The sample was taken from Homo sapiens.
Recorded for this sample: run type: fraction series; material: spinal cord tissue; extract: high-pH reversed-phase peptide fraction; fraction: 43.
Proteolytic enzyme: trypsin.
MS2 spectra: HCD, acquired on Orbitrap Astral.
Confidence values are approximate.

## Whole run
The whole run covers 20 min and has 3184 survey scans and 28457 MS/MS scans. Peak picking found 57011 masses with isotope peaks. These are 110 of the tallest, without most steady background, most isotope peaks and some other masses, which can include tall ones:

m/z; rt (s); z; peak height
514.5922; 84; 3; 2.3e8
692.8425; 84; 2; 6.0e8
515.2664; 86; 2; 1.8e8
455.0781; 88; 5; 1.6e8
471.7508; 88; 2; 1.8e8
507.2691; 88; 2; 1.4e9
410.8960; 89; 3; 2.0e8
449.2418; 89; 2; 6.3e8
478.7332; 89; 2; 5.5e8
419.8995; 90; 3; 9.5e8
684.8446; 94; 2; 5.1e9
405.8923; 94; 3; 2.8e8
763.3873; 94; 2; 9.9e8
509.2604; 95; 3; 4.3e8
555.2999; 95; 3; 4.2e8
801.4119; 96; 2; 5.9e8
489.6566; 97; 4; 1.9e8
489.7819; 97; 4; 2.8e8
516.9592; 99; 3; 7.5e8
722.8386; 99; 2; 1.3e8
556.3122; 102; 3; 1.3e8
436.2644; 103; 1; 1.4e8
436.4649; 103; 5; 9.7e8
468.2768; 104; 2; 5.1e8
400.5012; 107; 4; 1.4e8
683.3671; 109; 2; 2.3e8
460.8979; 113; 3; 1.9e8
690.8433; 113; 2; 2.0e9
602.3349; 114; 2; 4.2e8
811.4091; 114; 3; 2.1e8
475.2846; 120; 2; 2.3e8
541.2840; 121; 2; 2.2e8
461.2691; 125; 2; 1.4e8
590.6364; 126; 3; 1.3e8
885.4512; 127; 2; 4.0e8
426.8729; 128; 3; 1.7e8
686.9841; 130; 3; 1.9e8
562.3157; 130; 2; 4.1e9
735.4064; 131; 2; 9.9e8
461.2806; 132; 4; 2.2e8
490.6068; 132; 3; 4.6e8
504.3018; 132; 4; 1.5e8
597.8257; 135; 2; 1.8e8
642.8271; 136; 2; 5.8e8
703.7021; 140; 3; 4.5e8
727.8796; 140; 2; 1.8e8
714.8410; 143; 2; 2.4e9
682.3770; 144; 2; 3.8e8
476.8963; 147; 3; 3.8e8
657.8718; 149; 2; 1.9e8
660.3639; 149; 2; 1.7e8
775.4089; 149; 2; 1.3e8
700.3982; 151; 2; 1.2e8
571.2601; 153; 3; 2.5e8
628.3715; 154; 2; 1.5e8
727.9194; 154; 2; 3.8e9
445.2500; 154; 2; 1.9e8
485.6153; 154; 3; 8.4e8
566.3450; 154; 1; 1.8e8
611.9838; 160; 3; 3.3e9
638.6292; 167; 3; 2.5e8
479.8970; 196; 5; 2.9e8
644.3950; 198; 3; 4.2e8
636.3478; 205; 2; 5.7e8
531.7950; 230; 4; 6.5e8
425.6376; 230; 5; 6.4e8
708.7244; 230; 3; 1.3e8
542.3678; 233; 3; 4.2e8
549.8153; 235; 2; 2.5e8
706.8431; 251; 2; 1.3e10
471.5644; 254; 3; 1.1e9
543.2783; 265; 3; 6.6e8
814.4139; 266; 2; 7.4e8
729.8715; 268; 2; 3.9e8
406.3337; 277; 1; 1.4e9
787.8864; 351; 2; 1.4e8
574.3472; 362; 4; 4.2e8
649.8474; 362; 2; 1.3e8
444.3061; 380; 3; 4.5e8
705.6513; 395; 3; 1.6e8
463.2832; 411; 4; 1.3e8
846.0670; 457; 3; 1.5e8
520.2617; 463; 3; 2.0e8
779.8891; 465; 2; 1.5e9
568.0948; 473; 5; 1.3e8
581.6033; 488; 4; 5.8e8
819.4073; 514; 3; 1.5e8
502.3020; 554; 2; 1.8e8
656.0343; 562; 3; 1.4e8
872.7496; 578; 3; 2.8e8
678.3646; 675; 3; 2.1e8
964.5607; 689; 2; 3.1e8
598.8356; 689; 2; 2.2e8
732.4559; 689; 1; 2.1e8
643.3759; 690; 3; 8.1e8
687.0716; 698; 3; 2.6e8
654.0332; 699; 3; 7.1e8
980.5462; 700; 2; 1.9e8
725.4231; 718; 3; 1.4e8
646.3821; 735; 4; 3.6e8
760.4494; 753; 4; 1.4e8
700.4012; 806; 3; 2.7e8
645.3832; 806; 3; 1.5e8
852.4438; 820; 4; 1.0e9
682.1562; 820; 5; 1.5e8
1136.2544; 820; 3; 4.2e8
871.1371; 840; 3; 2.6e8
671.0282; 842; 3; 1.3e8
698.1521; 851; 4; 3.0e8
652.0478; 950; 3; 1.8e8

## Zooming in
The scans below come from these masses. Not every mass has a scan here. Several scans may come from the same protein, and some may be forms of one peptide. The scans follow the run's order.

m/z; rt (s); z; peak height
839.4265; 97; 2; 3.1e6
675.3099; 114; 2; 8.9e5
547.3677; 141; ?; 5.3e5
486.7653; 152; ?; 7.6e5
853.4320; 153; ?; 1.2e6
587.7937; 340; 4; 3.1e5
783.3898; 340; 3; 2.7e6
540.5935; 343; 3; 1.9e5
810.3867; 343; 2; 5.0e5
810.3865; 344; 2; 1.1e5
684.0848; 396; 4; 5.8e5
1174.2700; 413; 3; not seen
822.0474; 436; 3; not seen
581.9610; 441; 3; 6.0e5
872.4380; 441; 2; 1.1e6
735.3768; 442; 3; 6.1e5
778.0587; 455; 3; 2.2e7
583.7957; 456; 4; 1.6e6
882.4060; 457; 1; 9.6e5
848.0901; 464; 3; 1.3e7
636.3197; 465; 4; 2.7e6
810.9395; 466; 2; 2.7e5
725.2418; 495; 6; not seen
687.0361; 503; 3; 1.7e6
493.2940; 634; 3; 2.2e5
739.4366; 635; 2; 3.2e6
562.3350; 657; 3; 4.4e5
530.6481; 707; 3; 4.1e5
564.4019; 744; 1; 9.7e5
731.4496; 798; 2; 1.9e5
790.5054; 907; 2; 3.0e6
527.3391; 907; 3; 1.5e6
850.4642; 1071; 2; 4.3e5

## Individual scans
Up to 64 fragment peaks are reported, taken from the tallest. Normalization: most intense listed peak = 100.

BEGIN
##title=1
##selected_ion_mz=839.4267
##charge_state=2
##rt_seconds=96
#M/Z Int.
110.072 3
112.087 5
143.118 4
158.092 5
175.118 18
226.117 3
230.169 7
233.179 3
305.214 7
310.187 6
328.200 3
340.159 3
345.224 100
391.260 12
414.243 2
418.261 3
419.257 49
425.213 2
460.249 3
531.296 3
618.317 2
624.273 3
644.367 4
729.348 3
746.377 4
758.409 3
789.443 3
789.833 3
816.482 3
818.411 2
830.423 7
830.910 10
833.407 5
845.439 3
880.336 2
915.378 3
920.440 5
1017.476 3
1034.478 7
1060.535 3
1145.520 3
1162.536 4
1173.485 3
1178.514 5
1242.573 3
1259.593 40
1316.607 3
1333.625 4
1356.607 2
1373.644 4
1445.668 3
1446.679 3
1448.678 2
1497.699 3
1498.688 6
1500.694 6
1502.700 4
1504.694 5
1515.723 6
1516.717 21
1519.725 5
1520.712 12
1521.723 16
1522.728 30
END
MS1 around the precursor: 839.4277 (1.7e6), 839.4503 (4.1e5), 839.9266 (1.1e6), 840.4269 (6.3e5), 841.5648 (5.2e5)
Annotated peaks: 112.087 = imm(R-NH3) | 158.092 = y1-NH3 | 175.118 = y1 | 226.117 = int PQ | 305.214 = tag ion | 328.200 = y3-NH3 | 340.159 = int PQN | 345.224 = y3 | 391.260 = a1 | 419.257 = b1 | 460.249 = y4 | 618.317 = y6 | 644.367 = b3 | 729.348 = y7-NH3 | 746.377 = y7 | 758.409 = b4 | 830.423 = prec-H2O++ | 830.910 = prec-NH3++ | 833.407 = y8 | 845.439 = b5 | 920.440 = y9 | 1034.478 = y10 | 1060.535 = b7 | 1145.520 = y11-NH3 | 1162.536 = y11 | 1242.573 = y12-NH3 | 1259.593 = y12 | 1316.607 = b10-NH3 | 1333.625 = b10
Proposed peptide: [TMTpro]-NPQNSSQSADGLR
How sure: very high
Protein: Splicing factor U2AF 35 kDa subunit (U2AF1, Q01081)

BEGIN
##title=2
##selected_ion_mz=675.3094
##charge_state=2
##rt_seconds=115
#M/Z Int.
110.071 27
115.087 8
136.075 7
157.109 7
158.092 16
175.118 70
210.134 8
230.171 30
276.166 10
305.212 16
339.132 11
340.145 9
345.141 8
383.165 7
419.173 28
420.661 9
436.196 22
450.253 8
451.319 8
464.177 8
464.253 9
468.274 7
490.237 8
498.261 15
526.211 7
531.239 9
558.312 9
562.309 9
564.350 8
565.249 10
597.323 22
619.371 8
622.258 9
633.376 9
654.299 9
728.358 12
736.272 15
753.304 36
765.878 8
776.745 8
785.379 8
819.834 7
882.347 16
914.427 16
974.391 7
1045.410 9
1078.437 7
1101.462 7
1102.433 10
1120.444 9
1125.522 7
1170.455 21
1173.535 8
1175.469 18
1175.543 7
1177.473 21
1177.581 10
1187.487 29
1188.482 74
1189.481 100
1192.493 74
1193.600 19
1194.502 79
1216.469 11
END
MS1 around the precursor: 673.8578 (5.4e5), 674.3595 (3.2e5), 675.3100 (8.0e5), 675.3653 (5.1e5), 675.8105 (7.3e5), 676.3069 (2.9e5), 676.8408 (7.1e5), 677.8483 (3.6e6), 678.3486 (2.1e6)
Annotated peaks: 136.075 = imm(Y) | 157.109 = y1-H2O | 158.092 = y1-NH3 | 175.118 = y1 | 276.166 = y2 | 305.212 = tag ion | 419.173 = y3-NH3 | 436.196 = y3 | 468.274 = b1 | 565.249 = y4 | 597.323 = b2 | 622.258 = y5 | 728.358 = b3 | 736.272 = y6-NH3 | 753.304 = y6 | 785.379 = b4 | 882.347 = y7 | 914.427 = b5
Proposed peptide: [TMTpro]-YEMGEC[Carbamidomethyl]TR
How sure: very high
Protein: Splicing factor U2AF 35 kDa subunit (U2AF1, Q01081) (or a close relative)

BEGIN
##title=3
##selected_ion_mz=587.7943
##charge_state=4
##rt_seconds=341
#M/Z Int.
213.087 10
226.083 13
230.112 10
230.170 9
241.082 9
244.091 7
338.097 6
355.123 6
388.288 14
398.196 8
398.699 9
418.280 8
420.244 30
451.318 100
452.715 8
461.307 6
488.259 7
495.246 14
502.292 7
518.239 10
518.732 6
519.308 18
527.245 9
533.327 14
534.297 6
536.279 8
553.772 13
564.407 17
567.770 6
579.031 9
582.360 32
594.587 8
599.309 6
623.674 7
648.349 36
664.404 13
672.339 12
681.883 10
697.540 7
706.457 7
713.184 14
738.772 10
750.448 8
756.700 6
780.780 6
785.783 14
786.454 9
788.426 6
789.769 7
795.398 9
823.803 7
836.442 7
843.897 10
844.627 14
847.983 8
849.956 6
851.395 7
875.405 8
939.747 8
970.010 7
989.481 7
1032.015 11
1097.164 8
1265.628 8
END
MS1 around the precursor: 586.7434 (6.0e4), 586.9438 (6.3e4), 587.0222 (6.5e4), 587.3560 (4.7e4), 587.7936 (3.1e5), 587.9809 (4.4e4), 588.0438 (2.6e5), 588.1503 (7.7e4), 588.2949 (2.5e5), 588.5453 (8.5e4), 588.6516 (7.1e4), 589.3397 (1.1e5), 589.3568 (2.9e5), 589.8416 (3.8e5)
Annotated peaks: 420.244 = b1 | 451.318 = y1 | 519.308 = b2 | 582.360 = y2 | 648.349 = b3 | 989.481 = b7-CH4SO | 1265.628 = b9
Proposed peptide: [TMTpro]-DVEM[Oxidation]GNSVIEENEMK[TMTpro]
How sure: very high
Protein: Excitatory amino acid transporter 1 (SLC1A3, P43003)

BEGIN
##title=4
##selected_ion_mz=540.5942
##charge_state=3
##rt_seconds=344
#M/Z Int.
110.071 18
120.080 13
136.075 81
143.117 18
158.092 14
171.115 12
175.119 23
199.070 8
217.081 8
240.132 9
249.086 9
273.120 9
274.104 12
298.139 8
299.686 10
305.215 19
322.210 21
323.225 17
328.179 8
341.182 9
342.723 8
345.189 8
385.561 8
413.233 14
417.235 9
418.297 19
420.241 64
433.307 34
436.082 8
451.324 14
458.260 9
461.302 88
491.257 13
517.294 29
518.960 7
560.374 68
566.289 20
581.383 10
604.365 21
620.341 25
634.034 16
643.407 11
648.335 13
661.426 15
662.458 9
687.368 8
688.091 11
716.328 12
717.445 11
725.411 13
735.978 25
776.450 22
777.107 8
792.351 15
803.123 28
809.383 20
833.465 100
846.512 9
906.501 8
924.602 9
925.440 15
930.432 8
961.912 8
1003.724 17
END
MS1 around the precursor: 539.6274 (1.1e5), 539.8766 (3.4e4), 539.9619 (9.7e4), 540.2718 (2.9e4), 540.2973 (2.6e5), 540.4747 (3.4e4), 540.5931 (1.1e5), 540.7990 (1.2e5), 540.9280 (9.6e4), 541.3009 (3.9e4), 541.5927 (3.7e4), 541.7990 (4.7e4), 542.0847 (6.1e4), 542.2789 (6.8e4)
Annotated peaks: 136.075 = imm(Y) | 158.092 = y1-NH3 | 175.119 = y1 | 273.120 = y2-NH3 | 305.215 = tag ion | 420.241 = b1 | 517.294 = b2 | 566.289 = y4 | 620.341 = a3 | 648.335 = b3 | 792.351 = y6-NH3 | 809.383 = y6 | 925.440 = b5
Proposed peptide: [TMTpro]-DPMYNEYLDR
How sure: very high
Protein: Golgi to ER traffic protein 4 homolog (GET4, Q7L5D6)

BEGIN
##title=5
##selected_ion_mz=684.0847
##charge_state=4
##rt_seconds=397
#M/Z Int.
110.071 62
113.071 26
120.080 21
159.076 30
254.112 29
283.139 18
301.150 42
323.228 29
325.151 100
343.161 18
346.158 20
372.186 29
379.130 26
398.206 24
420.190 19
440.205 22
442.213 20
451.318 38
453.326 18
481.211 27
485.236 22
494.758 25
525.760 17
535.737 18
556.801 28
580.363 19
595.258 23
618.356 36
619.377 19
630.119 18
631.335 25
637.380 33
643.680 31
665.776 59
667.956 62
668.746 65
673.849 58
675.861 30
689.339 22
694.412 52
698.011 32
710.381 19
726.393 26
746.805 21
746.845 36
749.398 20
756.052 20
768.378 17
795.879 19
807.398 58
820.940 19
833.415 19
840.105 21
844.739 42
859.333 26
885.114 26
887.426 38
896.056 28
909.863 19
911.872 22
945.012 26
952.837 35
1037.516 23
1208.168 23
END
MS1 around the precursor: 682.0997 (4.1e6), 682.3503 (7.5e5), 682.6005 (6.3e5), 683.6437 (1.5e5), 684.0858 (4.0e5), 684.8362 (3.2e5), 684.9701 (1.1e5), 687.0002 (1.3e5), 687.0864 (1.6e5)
Annotated peaks: 254.112 = b3-H2O | 301.150 = int ASAA | 325.151 = b4-H2O | 343.161 = b4 | 451.318 = y1 | 485.236 = b6 | 580.363 = y2 | 619.377 = y3-H2O | 637.380 = y3 | 673.849 = y12++ | 694.412 = y4 | 1037.516 = y22-NH3++
Proposed peptide: [Acetyl]-AASAAAASAAAASAASGSPGPGEGSAGGEK[TMTpro]
How sure: low
Protein: Transcription intermediary factor 1-beta (TRIM28, Q13263), if the peptide is right

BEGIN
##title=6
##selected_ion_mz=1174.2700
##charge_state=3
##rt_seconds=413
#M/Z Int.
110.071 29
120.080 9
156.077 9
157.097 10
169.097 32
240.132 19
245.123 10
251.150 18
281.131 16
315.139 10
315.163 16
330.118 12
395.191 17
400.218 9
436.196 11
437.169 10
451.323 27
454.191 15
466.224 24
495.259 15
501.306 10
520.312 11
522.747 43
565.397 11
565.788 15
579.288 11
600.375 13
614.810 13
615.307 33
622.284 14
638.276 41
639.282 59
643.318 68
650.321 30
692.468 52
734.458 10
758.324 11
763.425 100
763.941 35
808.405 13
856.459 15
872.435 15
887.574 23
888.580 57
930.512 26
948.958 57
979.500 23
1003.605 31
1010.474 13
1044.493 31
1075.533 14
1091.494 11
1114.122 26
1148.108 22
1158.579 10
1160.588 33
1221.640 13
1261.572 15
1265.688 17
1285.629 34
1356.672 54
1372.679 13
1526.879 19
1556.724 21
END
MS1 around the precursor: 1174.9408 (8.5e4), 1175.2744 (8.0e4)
Annotated peaks: 110.071 = imm(H) | 240.132 = int APA | 395.191 = int PEAP | 451.323 = y1 | 501.306 = a2 | 522.747 = b7++ | 579.288 = b8++ | 600.375 = a3 | 614.810 = b9++ | 638.276 = int PPAEQD | 643.318 = b10++ | 692.468 = y3 | 763.425 = y11++ | 872.435 = b5 | 888.580 = y5 | 1003.605 = y6 | 1044.493 = b7 | 1285.629 = b10 | 1356.672 = b11
Proposed peptide: [TMTpro]-SHVEDGDIAGAPASSPEAPPAEQDPVQLK[TMTpro]
How sure: high
Protein: Ribosome-binding protein 1 (RRBP1, Q9P2E9)

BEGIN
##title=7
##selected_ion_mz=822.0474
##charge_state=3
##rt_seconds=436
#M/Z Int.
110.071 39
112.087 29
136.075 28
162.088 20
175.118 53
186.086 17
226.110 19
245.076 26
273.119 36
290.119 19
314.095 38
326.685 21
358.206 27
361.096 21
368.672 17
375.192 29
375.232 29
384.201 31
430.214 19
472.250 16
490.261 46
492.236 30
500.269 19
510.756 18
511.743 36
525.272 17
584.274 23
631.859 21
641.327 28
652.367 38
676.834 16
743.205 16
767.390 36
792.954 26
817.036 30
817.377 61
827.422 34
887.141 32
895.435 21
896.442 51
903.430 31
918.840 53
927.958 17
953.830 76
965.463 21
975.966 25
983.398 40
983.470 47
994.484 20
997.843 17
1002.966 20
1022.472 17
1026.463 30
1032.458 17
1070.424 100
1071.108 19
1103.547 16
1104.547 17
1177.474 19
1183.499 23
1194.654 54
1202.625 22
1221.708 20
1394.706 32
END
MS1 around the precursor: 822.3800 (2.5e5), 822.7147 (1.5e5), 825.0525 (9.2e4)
Annotated peaks: 112.087 = imm(R-NH3) | 175.118 = y1 | 273.119 = int SGQ | 358.206 = y3-NH3 | 368.672 = y6++ | 375.232 = y3 | 472.250 = y4-H2O | 490.261 = y4 | 652.367 = b3 | 767.390 = b4 | 896.442 = b5 | 965.463 = b6-H2O | 983.398 = y8 | 983.470 = b6 | 1022.472 = b7-H2O | 1070.424 = y9 | 1104.547 = b8-CH4SO | 1183.499 = y10 | 1394.706 = b10
Proposed peptide: [TMTpro]-M[Oxidation]TVDESGQLISC[Carbamidomethyl]SMDDTVR
How sure: very high
Protein: WD repeat-containing protein 1 (WDR1, O75083)

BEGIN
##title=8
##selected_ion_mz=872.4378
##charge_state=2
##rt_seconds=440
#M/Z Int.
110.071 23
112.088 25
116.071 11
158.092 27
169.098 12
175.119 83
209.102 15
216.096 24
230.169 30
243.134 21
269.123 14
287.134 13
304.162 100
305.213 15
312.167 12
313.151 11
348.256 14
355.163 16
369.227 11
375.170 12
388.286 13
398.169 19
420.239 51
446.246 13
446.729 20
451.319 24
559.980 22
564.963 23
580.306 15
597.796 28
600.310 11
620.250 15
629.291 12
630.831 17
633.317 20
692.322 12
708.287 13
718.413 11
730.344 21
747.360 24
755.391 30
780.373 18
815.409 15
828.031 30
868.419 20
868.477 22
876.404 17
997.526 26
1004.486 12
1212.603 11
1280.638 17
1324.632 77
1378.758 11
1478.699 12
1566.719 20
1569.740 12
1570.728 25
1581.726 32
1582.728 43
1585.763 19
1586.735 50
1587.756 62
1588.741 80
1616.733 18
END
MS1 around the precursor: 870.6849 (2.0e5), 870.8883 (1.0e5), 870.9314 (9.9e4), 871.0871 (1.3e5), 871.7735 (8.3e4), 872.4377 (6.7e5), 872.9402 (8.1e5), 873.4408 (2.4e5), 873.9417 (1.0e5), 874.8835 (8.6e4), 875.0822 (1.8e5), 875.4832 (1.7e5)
Annotated peaks: 112.088 = imm(R-NH3) | 158.092 = y1-NH3 | 175.119 = y1 | 287.134 = y2-NH3 | 304.162 = y2 | 305.213 = tag ion | 420.239 = b1 | 633.317 = y5 | 730.344 = y6-NH3 | 747.360 = y6 | 755.391 = b4 | 868.477 = b5 | 876.404 = y7 | 997.526 = b6 | 1212.603 = b8 | 1324.632 = y11 | 1569.740 = b11
Proposed peptide: [TMTpro]-DFTSLENTVEER
How sure: very high
Protein: Cytoskeleton-associated protein 4 (CKAP4, Q07065)

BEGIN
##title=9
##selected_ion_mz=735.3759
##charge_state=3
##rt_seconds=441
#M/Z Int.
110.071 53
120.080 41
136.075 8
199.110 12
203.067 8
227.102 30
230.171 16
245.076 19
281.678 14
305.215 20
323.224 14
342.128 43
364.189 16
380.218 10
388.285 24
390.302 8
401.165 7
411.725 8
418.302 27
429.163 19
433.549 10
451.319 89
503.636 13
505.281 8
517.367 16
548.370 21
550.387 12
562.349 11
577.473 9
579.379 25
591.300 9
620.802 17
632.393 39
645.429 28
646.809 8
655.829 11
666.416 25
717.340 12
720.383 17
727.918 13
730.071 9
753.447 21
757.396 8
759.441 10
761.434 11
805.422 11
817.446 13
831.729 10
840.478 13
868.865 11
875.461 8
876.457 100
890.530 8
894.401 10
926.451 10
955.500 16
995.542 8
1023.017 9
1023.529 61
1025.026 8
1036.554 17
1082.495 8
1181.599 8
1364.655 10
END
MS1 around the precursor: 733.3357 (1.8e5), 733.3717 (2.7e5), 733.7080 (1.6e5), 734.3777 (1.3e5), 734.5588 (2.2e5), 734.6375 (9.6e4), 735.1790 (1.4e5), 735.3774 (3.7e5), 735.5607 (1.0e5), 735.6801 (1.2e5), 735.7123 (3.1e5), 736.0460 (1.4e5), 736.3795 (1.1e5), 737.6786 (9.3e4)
Annotated peaks: 120.080 = imm(F) | 203.067 = int DS | 227.102 = int PE | 245.076 = int DE | 281.678 = y2-NH3++ | 305.215 = tag ion | 342.128 = int PED | 390.302 = a1 | 418.302 = b1 | 429.163 = int PEDS | 451.319 = y1 | 517.367 = b2 | 562.349 = y2-NH3 | 579.379 = y2 | 591.300 = y8++ | 632.393 = b3 | 655.829 = y9-H2O++ | 666.416 = y3 | 753.447 = y4 | 761.434 = b4 | 840.478 = y5 | 876.457 = b5 | 955.500 = y6 | 995.542 = a6 | 1023.529 = b6 | 1181.599 = y8 | 1364.655 = b9
Proposed peptide: [TMTpro]-LVDEDFPEDSSSQK[TMTpro]
How sure: very high
Protein: RAB7A-interacting MON1-CCZ1 complex subunit 1 (RIMOC1, A6NDU8)

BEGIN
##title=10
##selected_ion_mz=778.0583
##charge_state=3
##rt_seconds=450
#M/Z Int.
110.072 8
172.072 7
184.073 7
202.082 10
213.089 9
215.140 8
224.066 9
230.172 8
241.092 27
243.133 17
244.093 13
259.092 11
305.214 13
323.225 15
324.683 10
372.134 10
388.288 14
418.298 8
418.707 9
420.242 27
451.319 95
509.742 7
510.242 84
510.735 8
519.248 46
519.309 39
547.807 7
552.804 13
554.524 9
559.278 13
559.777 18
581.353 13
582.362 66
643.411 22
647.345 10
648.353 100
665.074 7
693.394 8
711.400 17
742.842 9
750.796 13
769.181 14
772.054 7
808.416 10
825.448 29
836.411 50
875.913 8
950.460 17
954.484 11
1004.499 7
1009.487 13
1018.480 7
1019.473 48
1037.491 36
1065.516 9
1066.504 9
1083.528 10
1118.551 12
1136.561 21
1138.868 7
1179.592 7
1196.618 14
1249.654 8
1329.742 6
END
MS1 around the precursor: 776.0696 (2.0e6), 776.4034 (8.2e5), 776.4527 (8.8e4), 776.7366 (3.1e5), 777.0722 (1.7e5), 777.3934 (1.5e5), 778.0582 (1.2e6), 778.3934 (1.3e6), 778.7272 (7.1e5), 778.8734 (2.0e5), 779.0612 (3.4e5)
Relative to scan 3, this peptide measures about 16.00 Da lighter. The peaks in common include scan 3's b1, b2, b3, y1 and y2. Moved by the same mass: that scan's b9 to 1249.654.
Annotated peaks: 172.072 = int GN | 184.073 = int NS-H2O | 202.082 = int NS | 215.140 = int IE-CO | 243.133 = int IE | 244.093 = int EN | 259.092 = int EE | 305.214 = tag ion | 420.242 = b1 | 451.319 = y1 | 519.309 = b2 | 582.362 = y2 | 648.353 = b3 | 693.394 = y3-H2O | 711.400 = y3 | 772.054 = prec-H2O+++ | 808.416 = y4-NH3 | 825.448 = y4 | 836.411 = b5 | 950.460 = b6 | 954.484 = y5 | 1019.473 = b7-H2O | 1037.491 = b7 | 1065.516 = y6-H2O | 1066.504 = y6-NH3 | 1083.528 = y6 | 1118.551 = b8-H2O | 1136.561 = b8 | 1179.592 = y7-NH3 | 1196.618 = y7 | 1249.654 = b9
Proposed peptide: [TMTpro]-DVEMGNSVIEENEMK[TMTpro]
How sure: very high
Protein: Excitatory amino acid transporter 1 (SLC1A3, P43003)

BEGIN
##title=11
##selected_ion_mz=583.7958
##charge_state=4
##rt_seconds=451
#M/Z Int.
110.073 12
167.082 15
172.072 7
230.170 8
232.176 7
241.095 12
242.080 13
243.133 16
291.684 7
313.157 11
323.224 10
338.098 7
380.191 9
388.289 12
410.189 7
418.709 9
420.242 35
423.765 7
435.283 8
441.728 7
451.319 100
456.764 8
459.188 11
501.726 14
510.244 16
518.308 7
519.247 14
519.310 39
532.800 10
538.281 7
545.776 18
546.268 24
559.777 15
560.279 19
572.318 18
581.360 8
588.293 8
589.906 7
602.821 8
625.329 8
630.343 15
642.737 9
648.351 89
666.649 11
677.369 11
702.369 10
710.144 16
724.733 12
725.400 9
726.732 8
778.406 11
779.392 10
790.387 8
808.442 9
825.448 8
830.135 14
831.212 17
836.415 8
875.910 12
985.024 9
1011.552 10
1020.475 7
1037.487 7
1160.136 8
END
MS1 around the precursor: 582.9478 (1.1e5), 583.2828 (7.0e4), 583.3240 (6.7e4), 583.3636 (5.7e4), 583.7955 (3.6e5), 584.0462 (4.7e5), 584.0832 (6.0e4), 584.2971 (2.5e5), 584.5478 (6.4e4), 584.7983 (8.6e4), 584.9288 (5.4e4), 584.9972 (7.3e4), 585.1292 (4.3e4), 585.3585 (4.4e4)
Same neutral mass as scan 10, in a different charge state and at about the same time. The peaks in common include scan 10's b1, b2, b3, b5, b7, y1 and y4.
Annotated peaks: 291.684 = y2++ | 420.242 = b1 | 451.319 = y1 | 519.310 = b2 | 630.343 = b3-H2O | 648.351 = b3 | 779.392 = b4 | 825.448 = y4 | 836.415 = b5 | 1037.487 = b7
Proposed peptide: [TMTpro]-DVEMGNSVIEENEMK[TMTpro]
How sure: very high
Protein: Excitatory amino acid transporter 1 (SLC1A3, P43003)

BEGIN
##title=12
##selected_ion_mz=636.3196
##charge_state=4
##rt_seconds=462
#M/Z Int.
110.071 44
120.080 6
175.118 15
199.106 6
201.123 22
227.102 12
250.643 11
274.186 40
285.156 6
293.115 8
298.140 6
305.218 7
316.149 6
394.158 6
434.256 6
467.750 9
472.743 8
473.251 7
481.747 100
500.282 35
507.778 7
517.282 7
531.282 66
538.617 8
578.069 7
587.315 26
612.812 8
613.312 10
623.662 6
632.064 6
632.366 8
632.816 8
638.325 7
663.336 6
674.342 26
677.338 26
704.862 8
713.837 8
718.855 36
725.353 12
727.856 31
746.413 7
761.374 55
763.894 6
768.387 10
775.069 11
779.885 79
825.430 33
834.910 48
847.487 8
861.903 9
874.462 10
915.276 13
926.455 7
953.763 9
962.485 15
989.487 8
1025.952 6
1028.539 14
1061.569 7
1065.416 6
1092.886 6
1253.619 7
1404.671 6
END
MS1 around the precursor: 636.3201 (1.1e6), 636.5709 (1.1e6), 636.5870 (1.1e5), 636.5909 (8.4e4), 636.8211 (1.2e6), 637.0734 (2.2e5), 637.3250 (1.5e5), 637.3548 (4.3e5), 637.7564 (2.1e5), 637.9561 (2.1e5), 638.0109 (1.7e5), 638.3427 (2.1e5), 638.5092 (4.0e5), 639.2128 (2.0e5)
Annotated peaks: 110.071 = imm(H) | 175.118 = y1 | 199.106 = int PE-CO | 201.123 = int TV | 227.102 = int PE | 250.643 = y4++ | 274.186 = y2 | 285.156 = y5-H2O++ | 293.115 = int YE | 298.140 = int TVD-H2O | 316.149 = int TVD | 394.158 = int YET | 434.256 = b1 | 472.743 = b5-H2O++ | 481.747 = b5++ | 500.282 = y4 | 531.282 = b6++ | 587.315 = y5 | 612.812 = b7++ | 613.312 = b7++ isotope | 632.064 = prec-NH3++++ | 674.342 = y6 | 677.338 = b8++ | 718.855 = b9-H2O++ | 727.856 = b9++ | 761.374 = y7 | 768.387 = b10-H2O++ | 825.430 = b4 | 834.910 = b11++ | 874.462 = y8 | 962.485 = b5 | 989.487 = y9 | 1061.569 = b6
Proposed peptide: [TMTpro]-EVYEHVYETVDISSSPEVR
How sure: very high
Protein: Protein lin-7 homolog C (LIN7C, Q9NUP9)

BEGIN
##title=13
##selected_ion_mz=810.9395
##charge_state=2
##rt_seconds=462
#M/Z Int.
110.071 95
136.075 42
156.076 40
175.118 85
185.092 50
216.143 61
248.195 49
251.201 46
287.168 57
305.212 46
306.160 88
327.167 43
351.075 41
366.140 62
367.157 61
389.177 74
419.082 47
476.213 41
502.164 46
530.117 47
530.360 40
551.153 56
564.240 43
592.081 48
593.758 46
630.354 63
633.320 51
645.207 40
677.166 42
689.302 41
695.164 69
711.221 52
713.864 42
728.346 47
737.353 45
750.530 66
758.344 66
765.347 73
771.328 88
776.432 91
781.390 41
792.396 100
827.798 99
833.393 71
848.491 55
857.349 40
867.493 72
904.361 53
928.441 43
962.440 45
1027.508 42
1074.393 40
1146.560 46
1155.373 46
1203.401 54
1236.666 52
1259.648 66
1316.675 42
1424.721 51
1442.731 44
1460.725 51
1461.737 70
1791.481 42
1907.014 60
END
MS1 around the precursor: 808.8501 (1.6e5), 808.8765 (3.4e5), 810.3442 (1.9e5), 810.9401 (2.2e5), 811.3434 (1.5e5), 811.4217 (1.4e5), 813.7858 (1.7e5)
Annotated peaks: 175.118 = y1 | 305.212 = tag ion | 633.320 = y5 | 833.393 = y7 | 962.440 = y8 | 1146.560 = y10 | 1259.648 = y11
Proposed peptide: [TMTpro]-GLALEAESELER
How sure: high
Protein: Synaptosomal-associated protein 47 (SNAP47, Q5SQN1)

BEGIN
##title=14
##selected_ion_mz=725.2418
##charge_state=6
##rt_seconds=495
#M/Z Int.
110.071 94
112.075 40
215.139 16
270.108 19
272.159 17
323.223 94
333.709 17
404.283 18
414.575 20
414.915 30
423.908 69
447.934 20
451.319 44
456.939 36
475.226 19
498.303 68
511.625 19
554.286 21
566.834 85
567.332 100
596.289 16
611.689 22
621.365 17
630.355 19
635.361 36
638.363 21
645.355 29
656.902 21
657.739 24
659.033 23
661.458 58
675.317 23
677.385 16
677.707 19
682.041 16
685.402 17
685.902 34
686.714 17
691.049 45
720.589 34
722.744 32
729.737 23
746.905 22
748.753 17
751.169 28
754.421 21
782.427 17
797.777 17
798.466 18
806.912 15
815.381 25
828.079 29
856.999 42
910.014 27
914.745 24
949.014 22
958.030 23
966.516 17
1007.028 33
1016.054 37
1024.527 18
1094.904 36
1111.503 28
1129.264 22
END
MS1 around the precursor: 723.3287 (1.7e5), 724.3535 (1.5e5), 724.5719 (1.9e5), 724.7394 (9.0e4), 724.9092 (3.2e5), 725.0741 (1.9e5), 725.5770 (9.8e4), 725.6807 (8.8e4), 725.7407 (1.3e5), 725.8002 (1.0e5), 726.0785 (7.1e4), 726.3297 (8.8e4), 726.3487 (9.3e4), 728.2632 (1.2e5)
Annotated peaks: nothing assigned
Proposed peptide: unassigned

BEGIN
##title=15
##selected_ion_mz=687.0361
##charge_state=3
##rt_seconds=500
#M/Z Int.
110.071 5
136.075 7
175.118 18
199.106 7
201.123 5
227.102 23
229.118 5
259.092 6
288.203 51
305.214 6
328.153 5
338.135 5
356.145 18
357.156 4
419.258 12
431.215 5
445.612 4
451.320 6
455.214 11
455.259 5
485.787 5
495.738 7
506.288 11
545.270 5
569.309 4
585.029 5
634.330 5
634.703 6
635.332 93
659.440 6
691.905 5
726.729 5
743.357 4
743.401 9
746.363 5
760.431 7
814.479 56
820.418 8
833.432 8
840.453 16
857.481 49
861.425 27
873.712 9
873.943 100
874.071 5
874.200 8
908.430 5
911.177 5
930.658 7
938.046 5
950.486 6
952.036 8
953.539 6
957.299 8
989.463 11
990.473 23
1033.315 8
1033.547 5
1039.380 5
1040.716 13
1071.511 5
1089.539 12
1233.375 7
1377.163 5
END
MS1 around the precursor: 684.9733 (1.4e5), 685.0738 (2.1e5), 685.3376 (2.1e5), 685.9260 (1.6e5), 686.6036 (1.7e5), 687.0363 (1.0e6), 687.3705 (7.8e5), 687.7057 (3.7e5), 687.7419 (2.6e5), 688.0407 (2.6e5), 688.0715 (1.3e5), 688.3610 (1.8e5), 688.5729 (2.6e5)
Annotated peaks: 175.118 = y1 | 199.106 = int EP-CO | 201.123 = int EV-CO | 227.102 = int EP | 229.118 = int EV | 259.092 = int EE | 288.203 = y2 | 305.214 = tag ion | 338.135 = int EPE-H2O | 356.145 = int EPE | 419.258 = b1 | 455.214 = int PEEV | 455.259 = int IPSR[Deamidated] | 485.787 = y8++ | 506.288 = b2 | 635.332 = b3 | 743.401 = y6-NH3 | 760.431 = y6 | 833.432 = a5 | 840.453 = y7-NH3 | 857.481 = y7 | 861.425 = b5 | 953.539 = y8-NH3 | 990.473 = b6 | 1089.539 = b7
Proposed peptide: [TMTpro]-NSEPEEVIPSR[Deamidated]LDIR
How sure: high
Protein: Tyrosine--tRNA ligase, cytoplasmic (YARS1, P54577)

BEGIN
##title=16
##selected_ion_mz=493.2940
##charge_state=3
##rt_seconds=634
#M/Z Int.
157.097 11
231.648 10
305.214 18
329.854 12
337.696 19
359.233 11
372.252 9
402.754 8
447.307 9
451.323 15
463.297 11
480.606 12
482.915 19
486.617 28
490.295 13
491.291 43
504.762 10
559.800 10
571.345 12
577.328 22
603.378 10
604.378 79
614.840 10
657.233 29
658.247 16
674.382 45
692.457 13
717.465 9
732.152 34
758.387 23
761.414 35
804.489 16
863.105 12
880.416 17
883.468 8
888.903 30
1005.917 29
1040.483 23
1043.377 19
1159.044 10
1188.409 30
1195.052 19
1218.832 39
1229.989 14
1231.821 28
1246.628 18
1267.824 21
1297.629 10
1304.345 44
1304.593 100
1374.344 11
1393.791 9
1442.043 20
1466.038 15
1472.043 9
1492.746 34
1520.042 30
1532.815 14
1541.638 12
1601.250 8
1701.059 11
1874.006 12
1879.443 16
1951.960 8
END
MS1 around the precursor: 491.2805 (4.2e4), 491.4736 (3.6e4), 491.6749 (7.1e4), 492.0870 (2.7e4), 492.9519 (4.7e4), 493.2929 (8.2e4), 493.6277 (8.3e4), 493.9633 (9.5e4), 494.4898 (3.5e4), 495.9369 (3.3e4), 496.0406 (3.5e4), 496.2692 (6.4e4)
Annotated peaks: 305.214 = tag ion | 337.696 = y6++ | 463.297 = a1 | 490.295 = y4 | 491.291 = b1 | 577.328 = y5 | 604.378 = b2 | 674.382 = y6 | 717.465 = b3 | 761.414 = y7 | 804.489 = b4
Proposed peptide: [TMTpro]-WLLSPSTTLR
How sure: very high
Protein: Protein-arginine deiminase type-2 (PADI2, Q9Y2J8)

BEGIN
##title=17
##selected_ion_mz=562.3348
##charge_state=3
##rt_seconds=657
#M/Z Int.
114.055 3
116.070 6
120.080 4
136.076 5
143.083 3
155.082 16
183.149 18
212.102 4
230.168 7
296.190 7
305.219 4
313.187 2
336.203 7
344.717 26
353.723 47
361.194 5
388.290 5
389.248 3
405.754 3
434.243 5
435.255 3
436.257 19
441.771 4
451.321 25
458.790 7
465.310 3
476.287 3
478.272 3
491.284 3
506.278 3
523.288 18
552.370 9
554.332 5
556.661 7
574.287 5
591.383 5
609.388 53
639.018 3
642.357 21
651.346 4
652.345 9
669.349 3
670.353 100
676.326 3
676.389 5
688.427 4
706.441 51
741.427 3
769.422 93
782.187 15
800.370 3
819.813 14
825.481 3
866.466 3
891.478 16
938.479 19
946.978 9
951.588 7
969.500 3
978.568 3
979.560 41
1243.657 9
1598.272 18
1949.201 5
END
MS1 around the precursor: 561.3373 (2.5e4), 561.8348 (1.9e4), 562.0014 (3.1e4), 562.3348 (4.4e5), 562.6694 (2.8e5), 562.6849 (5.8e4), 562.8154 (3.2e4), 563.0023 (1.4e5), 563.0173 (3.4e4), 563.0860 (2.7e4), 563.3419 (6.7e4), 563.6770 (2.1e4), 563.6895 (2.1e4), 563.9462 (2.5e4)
Annotated peaks: 120.080 = imm(F) | 155.082 = int PG | 296.190 = y3-H2O++ | 344.717 = y4-H2O++ | 353.723 = y4++ | 436.257 = b1 | 451.321 = y1 | 458.790 = y6++ | 523.288 = b2 | 552.370 = y2 | 556.661 = prec-NH3+++ | 591.383 = y3-H2O | 609.388 = y3 | 642.357 = a3 | 652.345 = b3-H2O | 670.353 = b3 | 688.427 = y4-H2O | 706.441 = y4 | 741.427 = a4 | 769.422 = b4 | 866.466 = b5 | 979.560 = b6
Proposed peptide: [TMTpro]-MSFVPIPGTK[TMTpro]
How sure: very high
Protein: Protein-arginine deiminase type-2 (PADI2, Q9Y2J8)

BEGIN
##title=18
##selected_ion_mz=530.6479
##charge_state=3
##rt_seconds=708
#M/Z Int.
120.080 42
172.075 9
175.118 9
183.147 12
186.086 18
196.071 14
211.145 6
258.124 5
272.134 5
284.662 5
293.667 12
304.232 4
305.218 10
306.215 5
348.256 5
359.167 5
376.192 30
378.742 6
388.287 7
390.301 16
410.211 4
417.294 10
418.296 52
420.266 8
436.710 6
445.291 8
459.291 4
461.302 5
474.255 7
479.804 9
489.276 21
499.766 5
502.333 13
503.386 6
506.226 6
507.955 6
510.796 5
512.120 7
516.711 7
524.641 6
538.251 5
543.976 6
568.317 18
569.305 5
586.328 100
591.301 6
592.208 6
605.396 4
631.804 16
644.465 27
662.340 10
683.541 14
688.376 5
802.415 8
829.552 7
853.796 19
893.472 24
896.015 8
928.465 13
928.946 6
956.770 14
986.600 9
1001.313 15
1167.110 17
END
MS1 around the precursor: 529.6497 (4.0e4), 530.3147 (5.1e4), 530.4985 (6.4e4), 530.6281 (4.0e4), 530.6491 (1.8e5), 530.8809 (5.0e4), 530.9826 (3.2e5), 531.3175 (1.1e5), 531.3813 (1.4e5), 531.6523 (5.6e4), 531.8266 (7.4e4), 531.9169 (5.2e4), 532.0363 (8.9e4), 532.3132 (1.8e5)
Annotated peaks: 120.080 = imm(F) | 175.118 = y1 | 183.147 = int PL-CO | 211.145 = int PL | 272.134 = y3-NH3 | 284.662 = y6-H2O++ | 293.667 = y6++ | 359.167 = y4-NH3 | 376.192 = y4 | 390.301 = a1 | 418.296 = b1 | 436.710 = y9-NH3++ | 489.276 = y5 | 503.386 = a2 | 524.641 = prec-H2O+++ | 568.317 = y6-H2O | 569.305 = y6-NH3 | 586.328 = y6 | 644.465 = b3 | 802.415 = y8 | 928.465 = y10-H2O | 986.600 = b7-H2O
Proposed peptide: [TMTpro]-ILIGSS[Dehydrated]FPLSGGR
How sure: moderate
Alternative assignments: [TMTpro]-ILIGS[Dehydrated]SFPLSGGR [very low]
Positional isomers that this scan does not fully resolve.
Protein: Protein-arginine deiminase type-2 (PADI2, Q9Y2J8)

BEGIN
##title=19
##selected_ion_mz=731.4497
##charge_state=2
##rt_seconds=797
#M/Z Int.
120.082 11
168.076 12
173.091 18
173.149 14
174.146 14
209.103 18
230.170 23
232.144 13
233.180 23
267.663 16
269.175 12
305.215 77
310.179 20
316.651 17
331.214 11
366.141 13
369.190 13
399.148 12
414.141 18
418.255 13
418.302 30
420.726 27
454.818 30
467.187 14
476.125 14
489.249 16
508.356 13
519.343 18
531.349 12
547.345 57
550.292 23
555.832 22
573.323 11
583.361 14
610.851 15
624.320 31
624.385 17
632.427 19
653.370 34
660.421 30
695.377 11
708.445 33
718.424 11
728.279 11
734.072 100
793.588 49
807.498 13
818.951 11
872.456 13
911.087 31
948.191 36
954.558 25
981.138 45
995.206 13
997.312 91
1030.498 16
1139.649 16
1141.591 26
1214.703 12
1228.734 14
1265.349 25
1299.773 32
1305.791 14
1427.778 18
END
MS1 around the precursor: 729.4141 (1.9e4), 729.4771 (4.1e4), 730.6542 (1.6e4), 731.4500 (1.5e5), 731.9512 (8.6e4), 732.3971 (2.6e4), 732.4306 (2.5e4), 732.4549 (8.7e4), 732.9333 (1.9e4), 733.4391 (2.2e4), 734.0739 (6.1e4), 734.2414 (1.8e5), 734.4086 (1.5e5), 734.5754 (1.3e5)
Annotated peaks: 120.082 = imm(F) | 305.215 = tag ion | 418.302 = b1 | 519.343 = a2 | 547.345 = b2 | 632.427 = a3 | 660.421 = b3 | 807.498 = b4 | 954.558 = b5
Proposed peptide: [TMTpro]-LEIFFGK[TMTpro]
How sure: very low
Protein: Interferon-induced 35 kDa protein (IFI35, P80217), if the peptide is right

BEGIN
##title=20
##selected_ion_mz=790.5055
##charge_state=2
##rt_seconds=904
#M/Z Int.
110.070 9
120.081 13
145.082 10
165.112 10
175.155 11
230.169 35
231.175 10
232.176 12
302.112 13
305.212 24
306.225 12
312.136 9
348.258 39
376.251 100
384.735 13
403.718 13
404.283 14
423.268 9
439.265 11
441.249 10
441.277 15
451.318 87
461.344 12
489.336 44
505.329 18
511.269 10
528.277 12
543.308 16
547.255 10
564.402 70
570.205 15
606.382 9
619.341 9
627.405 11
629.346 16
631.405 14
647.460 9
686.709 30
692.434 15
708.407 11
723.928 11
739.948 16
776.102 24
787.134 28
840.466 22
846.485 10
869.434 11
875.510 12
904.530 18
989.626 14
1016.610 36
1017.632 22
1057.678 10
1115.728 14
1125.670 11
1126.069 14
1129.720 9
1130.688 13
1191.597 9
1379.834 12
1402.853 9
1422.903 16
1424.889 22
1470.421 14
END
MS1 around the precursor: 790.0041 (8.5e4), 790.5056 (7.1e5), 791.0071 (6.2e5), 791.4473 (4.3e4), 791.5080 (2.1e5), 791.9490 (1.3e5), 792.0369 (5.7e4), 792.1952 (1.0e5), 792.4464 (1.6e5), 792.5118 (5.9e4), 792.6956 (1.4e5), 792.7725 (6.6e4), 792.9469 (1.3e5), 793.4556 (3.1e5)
Annotated peaks: 305.212 = tag ion | 348.258 = a1 | 376.251 = b1 | 451.318 = y1 | 461.344 = a2 | 489.336 = b2 | 564.402 = y2 | 1016.610 = b6
Proposed peptide: [TMTpro]-AIWDLILK[TMTpro]
How sure: high
Protein: ATP-binding cassette sub-family A member 2 (ABCA2, Q9BZC7)

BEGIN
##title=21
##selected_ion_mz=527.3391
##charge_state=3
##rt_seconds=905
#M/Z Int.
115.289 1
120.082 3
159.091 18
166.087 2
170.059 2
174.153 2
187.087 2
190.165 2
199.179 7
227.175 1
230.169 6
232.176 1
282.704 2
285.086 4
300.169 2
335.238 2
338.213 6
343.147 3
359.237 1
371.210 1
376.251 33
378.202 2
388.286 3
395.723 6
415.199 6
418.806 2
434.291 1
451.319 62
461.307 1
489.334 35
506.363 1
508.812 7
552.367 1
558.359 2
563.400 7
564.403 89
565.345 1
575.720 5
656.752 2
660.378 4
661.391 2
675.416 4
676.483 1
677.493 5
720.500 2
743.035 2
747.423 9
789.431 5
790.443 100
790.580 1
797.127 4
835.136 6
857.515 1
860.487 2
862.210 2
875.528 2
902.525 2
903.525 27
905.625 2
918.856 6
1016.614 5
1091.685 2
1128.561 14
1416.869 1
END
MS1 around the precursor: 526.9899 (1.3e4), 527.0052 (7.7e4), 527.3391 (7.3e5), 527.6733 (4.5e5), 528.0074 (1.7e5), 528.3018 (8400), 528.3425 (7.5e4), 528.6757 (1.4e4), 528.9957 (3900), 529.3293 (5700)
The same neutral mass as scan 20, at another charge and at about the same time. Recurring here: scan 20's b1, b2, b6, y1 and y2.
Annotated peaks: 159.091 = imm(W) | 199.179 = int LI-CO | 227.175 = int LI | 282.704 = y2++ | 300.169 = int IW | 376.251 = b1 | 415.199 = int IWD | 434.291 = y1-NH3 | 451.319 = y1 | 489.334 = b2 | 564.403 = y2 | 675.416 = b3 | 677.493 = y3 | 790.443 = b4 | 790.580 = y4 | 875.528 = a5 | 903.525 = b5 | 1016.614 = b6 | 1091.685 = y6
Proposed peptide: [TMTpro]-AIWDLILK[TMTpro]
How sure: very high
Protein: ATP-binding cassette sub-family A member 2 (ABCA2, Q9BZC7)

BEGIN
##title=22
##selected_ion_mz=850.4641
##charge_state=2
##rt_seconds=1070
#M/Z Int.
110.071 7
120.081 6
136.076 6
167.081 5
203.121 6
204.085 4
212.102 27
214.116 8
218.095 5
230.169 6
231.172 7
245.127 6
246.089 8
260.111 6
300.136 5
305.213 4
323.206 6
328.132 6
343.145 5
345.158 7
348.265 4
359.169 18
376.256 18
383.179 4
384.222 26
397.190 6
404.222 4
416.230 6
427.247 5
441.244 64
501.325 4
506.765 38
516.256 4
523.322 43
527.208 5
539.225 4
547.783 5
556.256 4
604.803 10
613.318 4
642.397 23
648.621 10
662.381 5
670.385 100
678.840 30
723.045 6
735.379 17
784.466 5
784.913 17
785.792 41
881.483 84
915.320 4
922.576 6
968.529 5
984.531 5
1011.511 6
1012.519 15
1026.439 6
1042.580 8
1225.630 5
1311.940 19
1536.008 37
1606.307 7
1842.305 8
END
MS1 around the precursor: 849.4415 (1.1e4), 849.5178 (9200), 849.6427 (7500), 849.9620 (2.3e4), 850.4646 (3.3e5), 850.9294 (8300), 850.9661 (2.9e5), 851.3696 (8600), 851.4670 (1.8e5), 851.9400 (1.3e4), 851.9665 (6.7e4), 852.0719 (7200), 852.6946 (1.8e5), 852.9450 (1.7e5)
Annotated peaks: 120.081 = imm(F) | 231.172 = y2 | 305.213 = tag ion | 343.145 = int PNM | 345.158 = int NMV | 359.169 = int FPN | 376.256 = b1 | 523.322 = b2 | 556.256 = int PNMVN | 642.397 = a3 | 670.385 = b3 | 881.483 = b5 | 984.531 = a6 | 1012.519 = b6 | 1225.630 = b8
Proposed peptide: [TMTpro]-AFFPNMVNMIVL
How sure: very high
Protein: Protein-arginine deiminase type-2 (PADI2, Q9Y2J8) (or a close relative)

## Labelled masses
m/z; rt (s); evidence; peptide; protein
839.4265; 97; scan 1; [TMTpro]-NPQNSSQSADGLR; U2AF1
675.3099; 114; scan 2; [TMTpro]-YEMGEC[Carbamidomethyl]TR; U2AF1 (or a close relative)
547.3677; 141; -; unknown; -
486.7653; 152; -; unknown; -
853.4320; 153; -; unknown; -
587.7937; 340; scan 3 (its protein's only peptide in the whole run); [TMTpro]-DVEM[Oxidation]GNSVIEENEMK[TMTpro]; SLC1A3 (rests on one peptide)
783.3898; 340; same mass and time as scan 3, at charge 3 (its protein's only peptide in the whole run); [TMTpro]-DVEM[Oxidation]GNSVIEENEMK[TMTpro]; SLC1A3 (rests on one peptide)
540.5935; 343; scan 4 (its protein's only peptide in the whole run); [TMTpro]-DPMYNEYLDR; GET4 (rests on one peptide)
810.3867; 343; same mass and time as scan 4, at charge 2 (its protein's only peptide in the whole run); [TMTpro]-DPMYNEYLDR; GET4 (rests on one peptide)
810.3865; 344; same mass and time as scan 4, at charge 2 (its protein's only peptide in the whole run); [TMTpro]-DPMYNEYLDR; GET4 (rests on one peptide)
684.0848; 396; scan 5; [Acetyl]-AASAAAASAAAASAASGSPGPGEGSAGGEK[TMTpro] (uncertain); TRIM28, if the peptide is right
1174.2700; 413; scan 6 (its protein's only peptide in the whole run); [TMTpro]-SHVEDGDIAGAPASSPEAPPAEQDPVQLK[TMTpro]; RRBP1 (rests on one peptide)
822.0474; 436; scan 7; [TMTpro]-M[Oxidation]TVDESGQLISC[Carbamidomethyl]SMDDTVR; WDR1
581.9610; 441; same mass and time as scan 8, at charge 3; [TMTpro]-DFTSLENTVEER; CKAP4
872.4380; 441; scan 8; [TMTpro]-DFTSLENTVEER; CKAP4
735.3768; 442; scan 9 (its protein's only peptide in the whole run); [TMTpro]-LVDEDFPEDSSSQK[TMTpro]; RIMOC1 (rests on one peptide)
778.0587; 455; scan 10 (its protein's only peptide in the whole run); [TMTpro]-DVEMGNSVIEENEMK[TMTpro]; SLC1A3 (rests on one peptide)
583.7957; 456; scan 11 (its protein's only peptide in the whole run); [TMTpro]-DVEMGNSVIEENEMK[TMTpro]; SLC1A3 (rests on one peptide)
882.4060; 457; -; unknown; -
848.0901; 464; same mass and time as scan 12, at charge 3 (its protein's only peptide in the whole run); [TMTpro]-EVYEHVYETVDISSSPEVR; LIN7C (rests on one peptide)
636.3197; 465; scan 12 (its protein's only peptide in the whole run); [TMTpro]-EVYEHVYETVDISSSPEVR; LIN7C (rests on one peptide)
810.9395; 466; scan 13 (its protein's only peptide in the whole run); [TMTpro]-GLALEAESELER; SNAP47 (rests on one peptide)
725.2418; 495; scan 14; unknown; -
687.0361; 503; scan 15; [TMTpro]-NSEPEEVIPSR[Deamidated]LDIR; YARS1
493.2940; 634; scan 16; [TMTpro]-WLLSPSTTLR; PADI2
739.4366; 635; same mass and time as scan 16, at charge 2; [TMTpro]-WLLSPSTTLR; PADI2
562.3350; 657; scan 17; [TMTpro]-MSFVPIPGTK[TMTpro]; PADI2
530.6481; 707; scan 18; [TMTpro]-ILIGSS[Dehydrated]FPLSGGR (site uncertain); PADI2
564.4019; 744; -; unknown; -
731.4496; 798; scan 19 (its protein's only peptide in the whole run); [TMTpro]-LEIFFGK[TMTpro] (only a guess); IFI35, if the peptide is right (rests on one peptide)
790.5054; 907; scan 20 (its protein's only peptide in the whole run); [TMTpro]-AIWDLILK[TMTpro]; ABCA2 (rests on one peptide)
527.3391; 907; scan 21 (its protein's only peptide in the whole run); [TMTpro]-AIWDLILK[TMTpro]; ABCA2 (rests on one peptide)
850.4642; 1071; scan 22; [TMTpro]-AFFPNMVNMIVL; PADI2 (or a close relative)

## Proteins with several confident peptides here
- Scans 1 and 2: 2 peptides of Splicing factor U2AF 35 kDa subunit (U2AF1, Q01081). These scans cover residues 54-66 and 158-165 of its 240 residues. 1 of the peptides could also come from a close relative.
- Scans 16, 17, 18 and 22: 4 peptides of Protein-arginine deiminase type-2 (PADI2, Q9Y2J8). These scans cover residues 69-78, 429-441, 476-485 and 583-594 of its 665 residues. 1 of the peptides could also come from a close relative.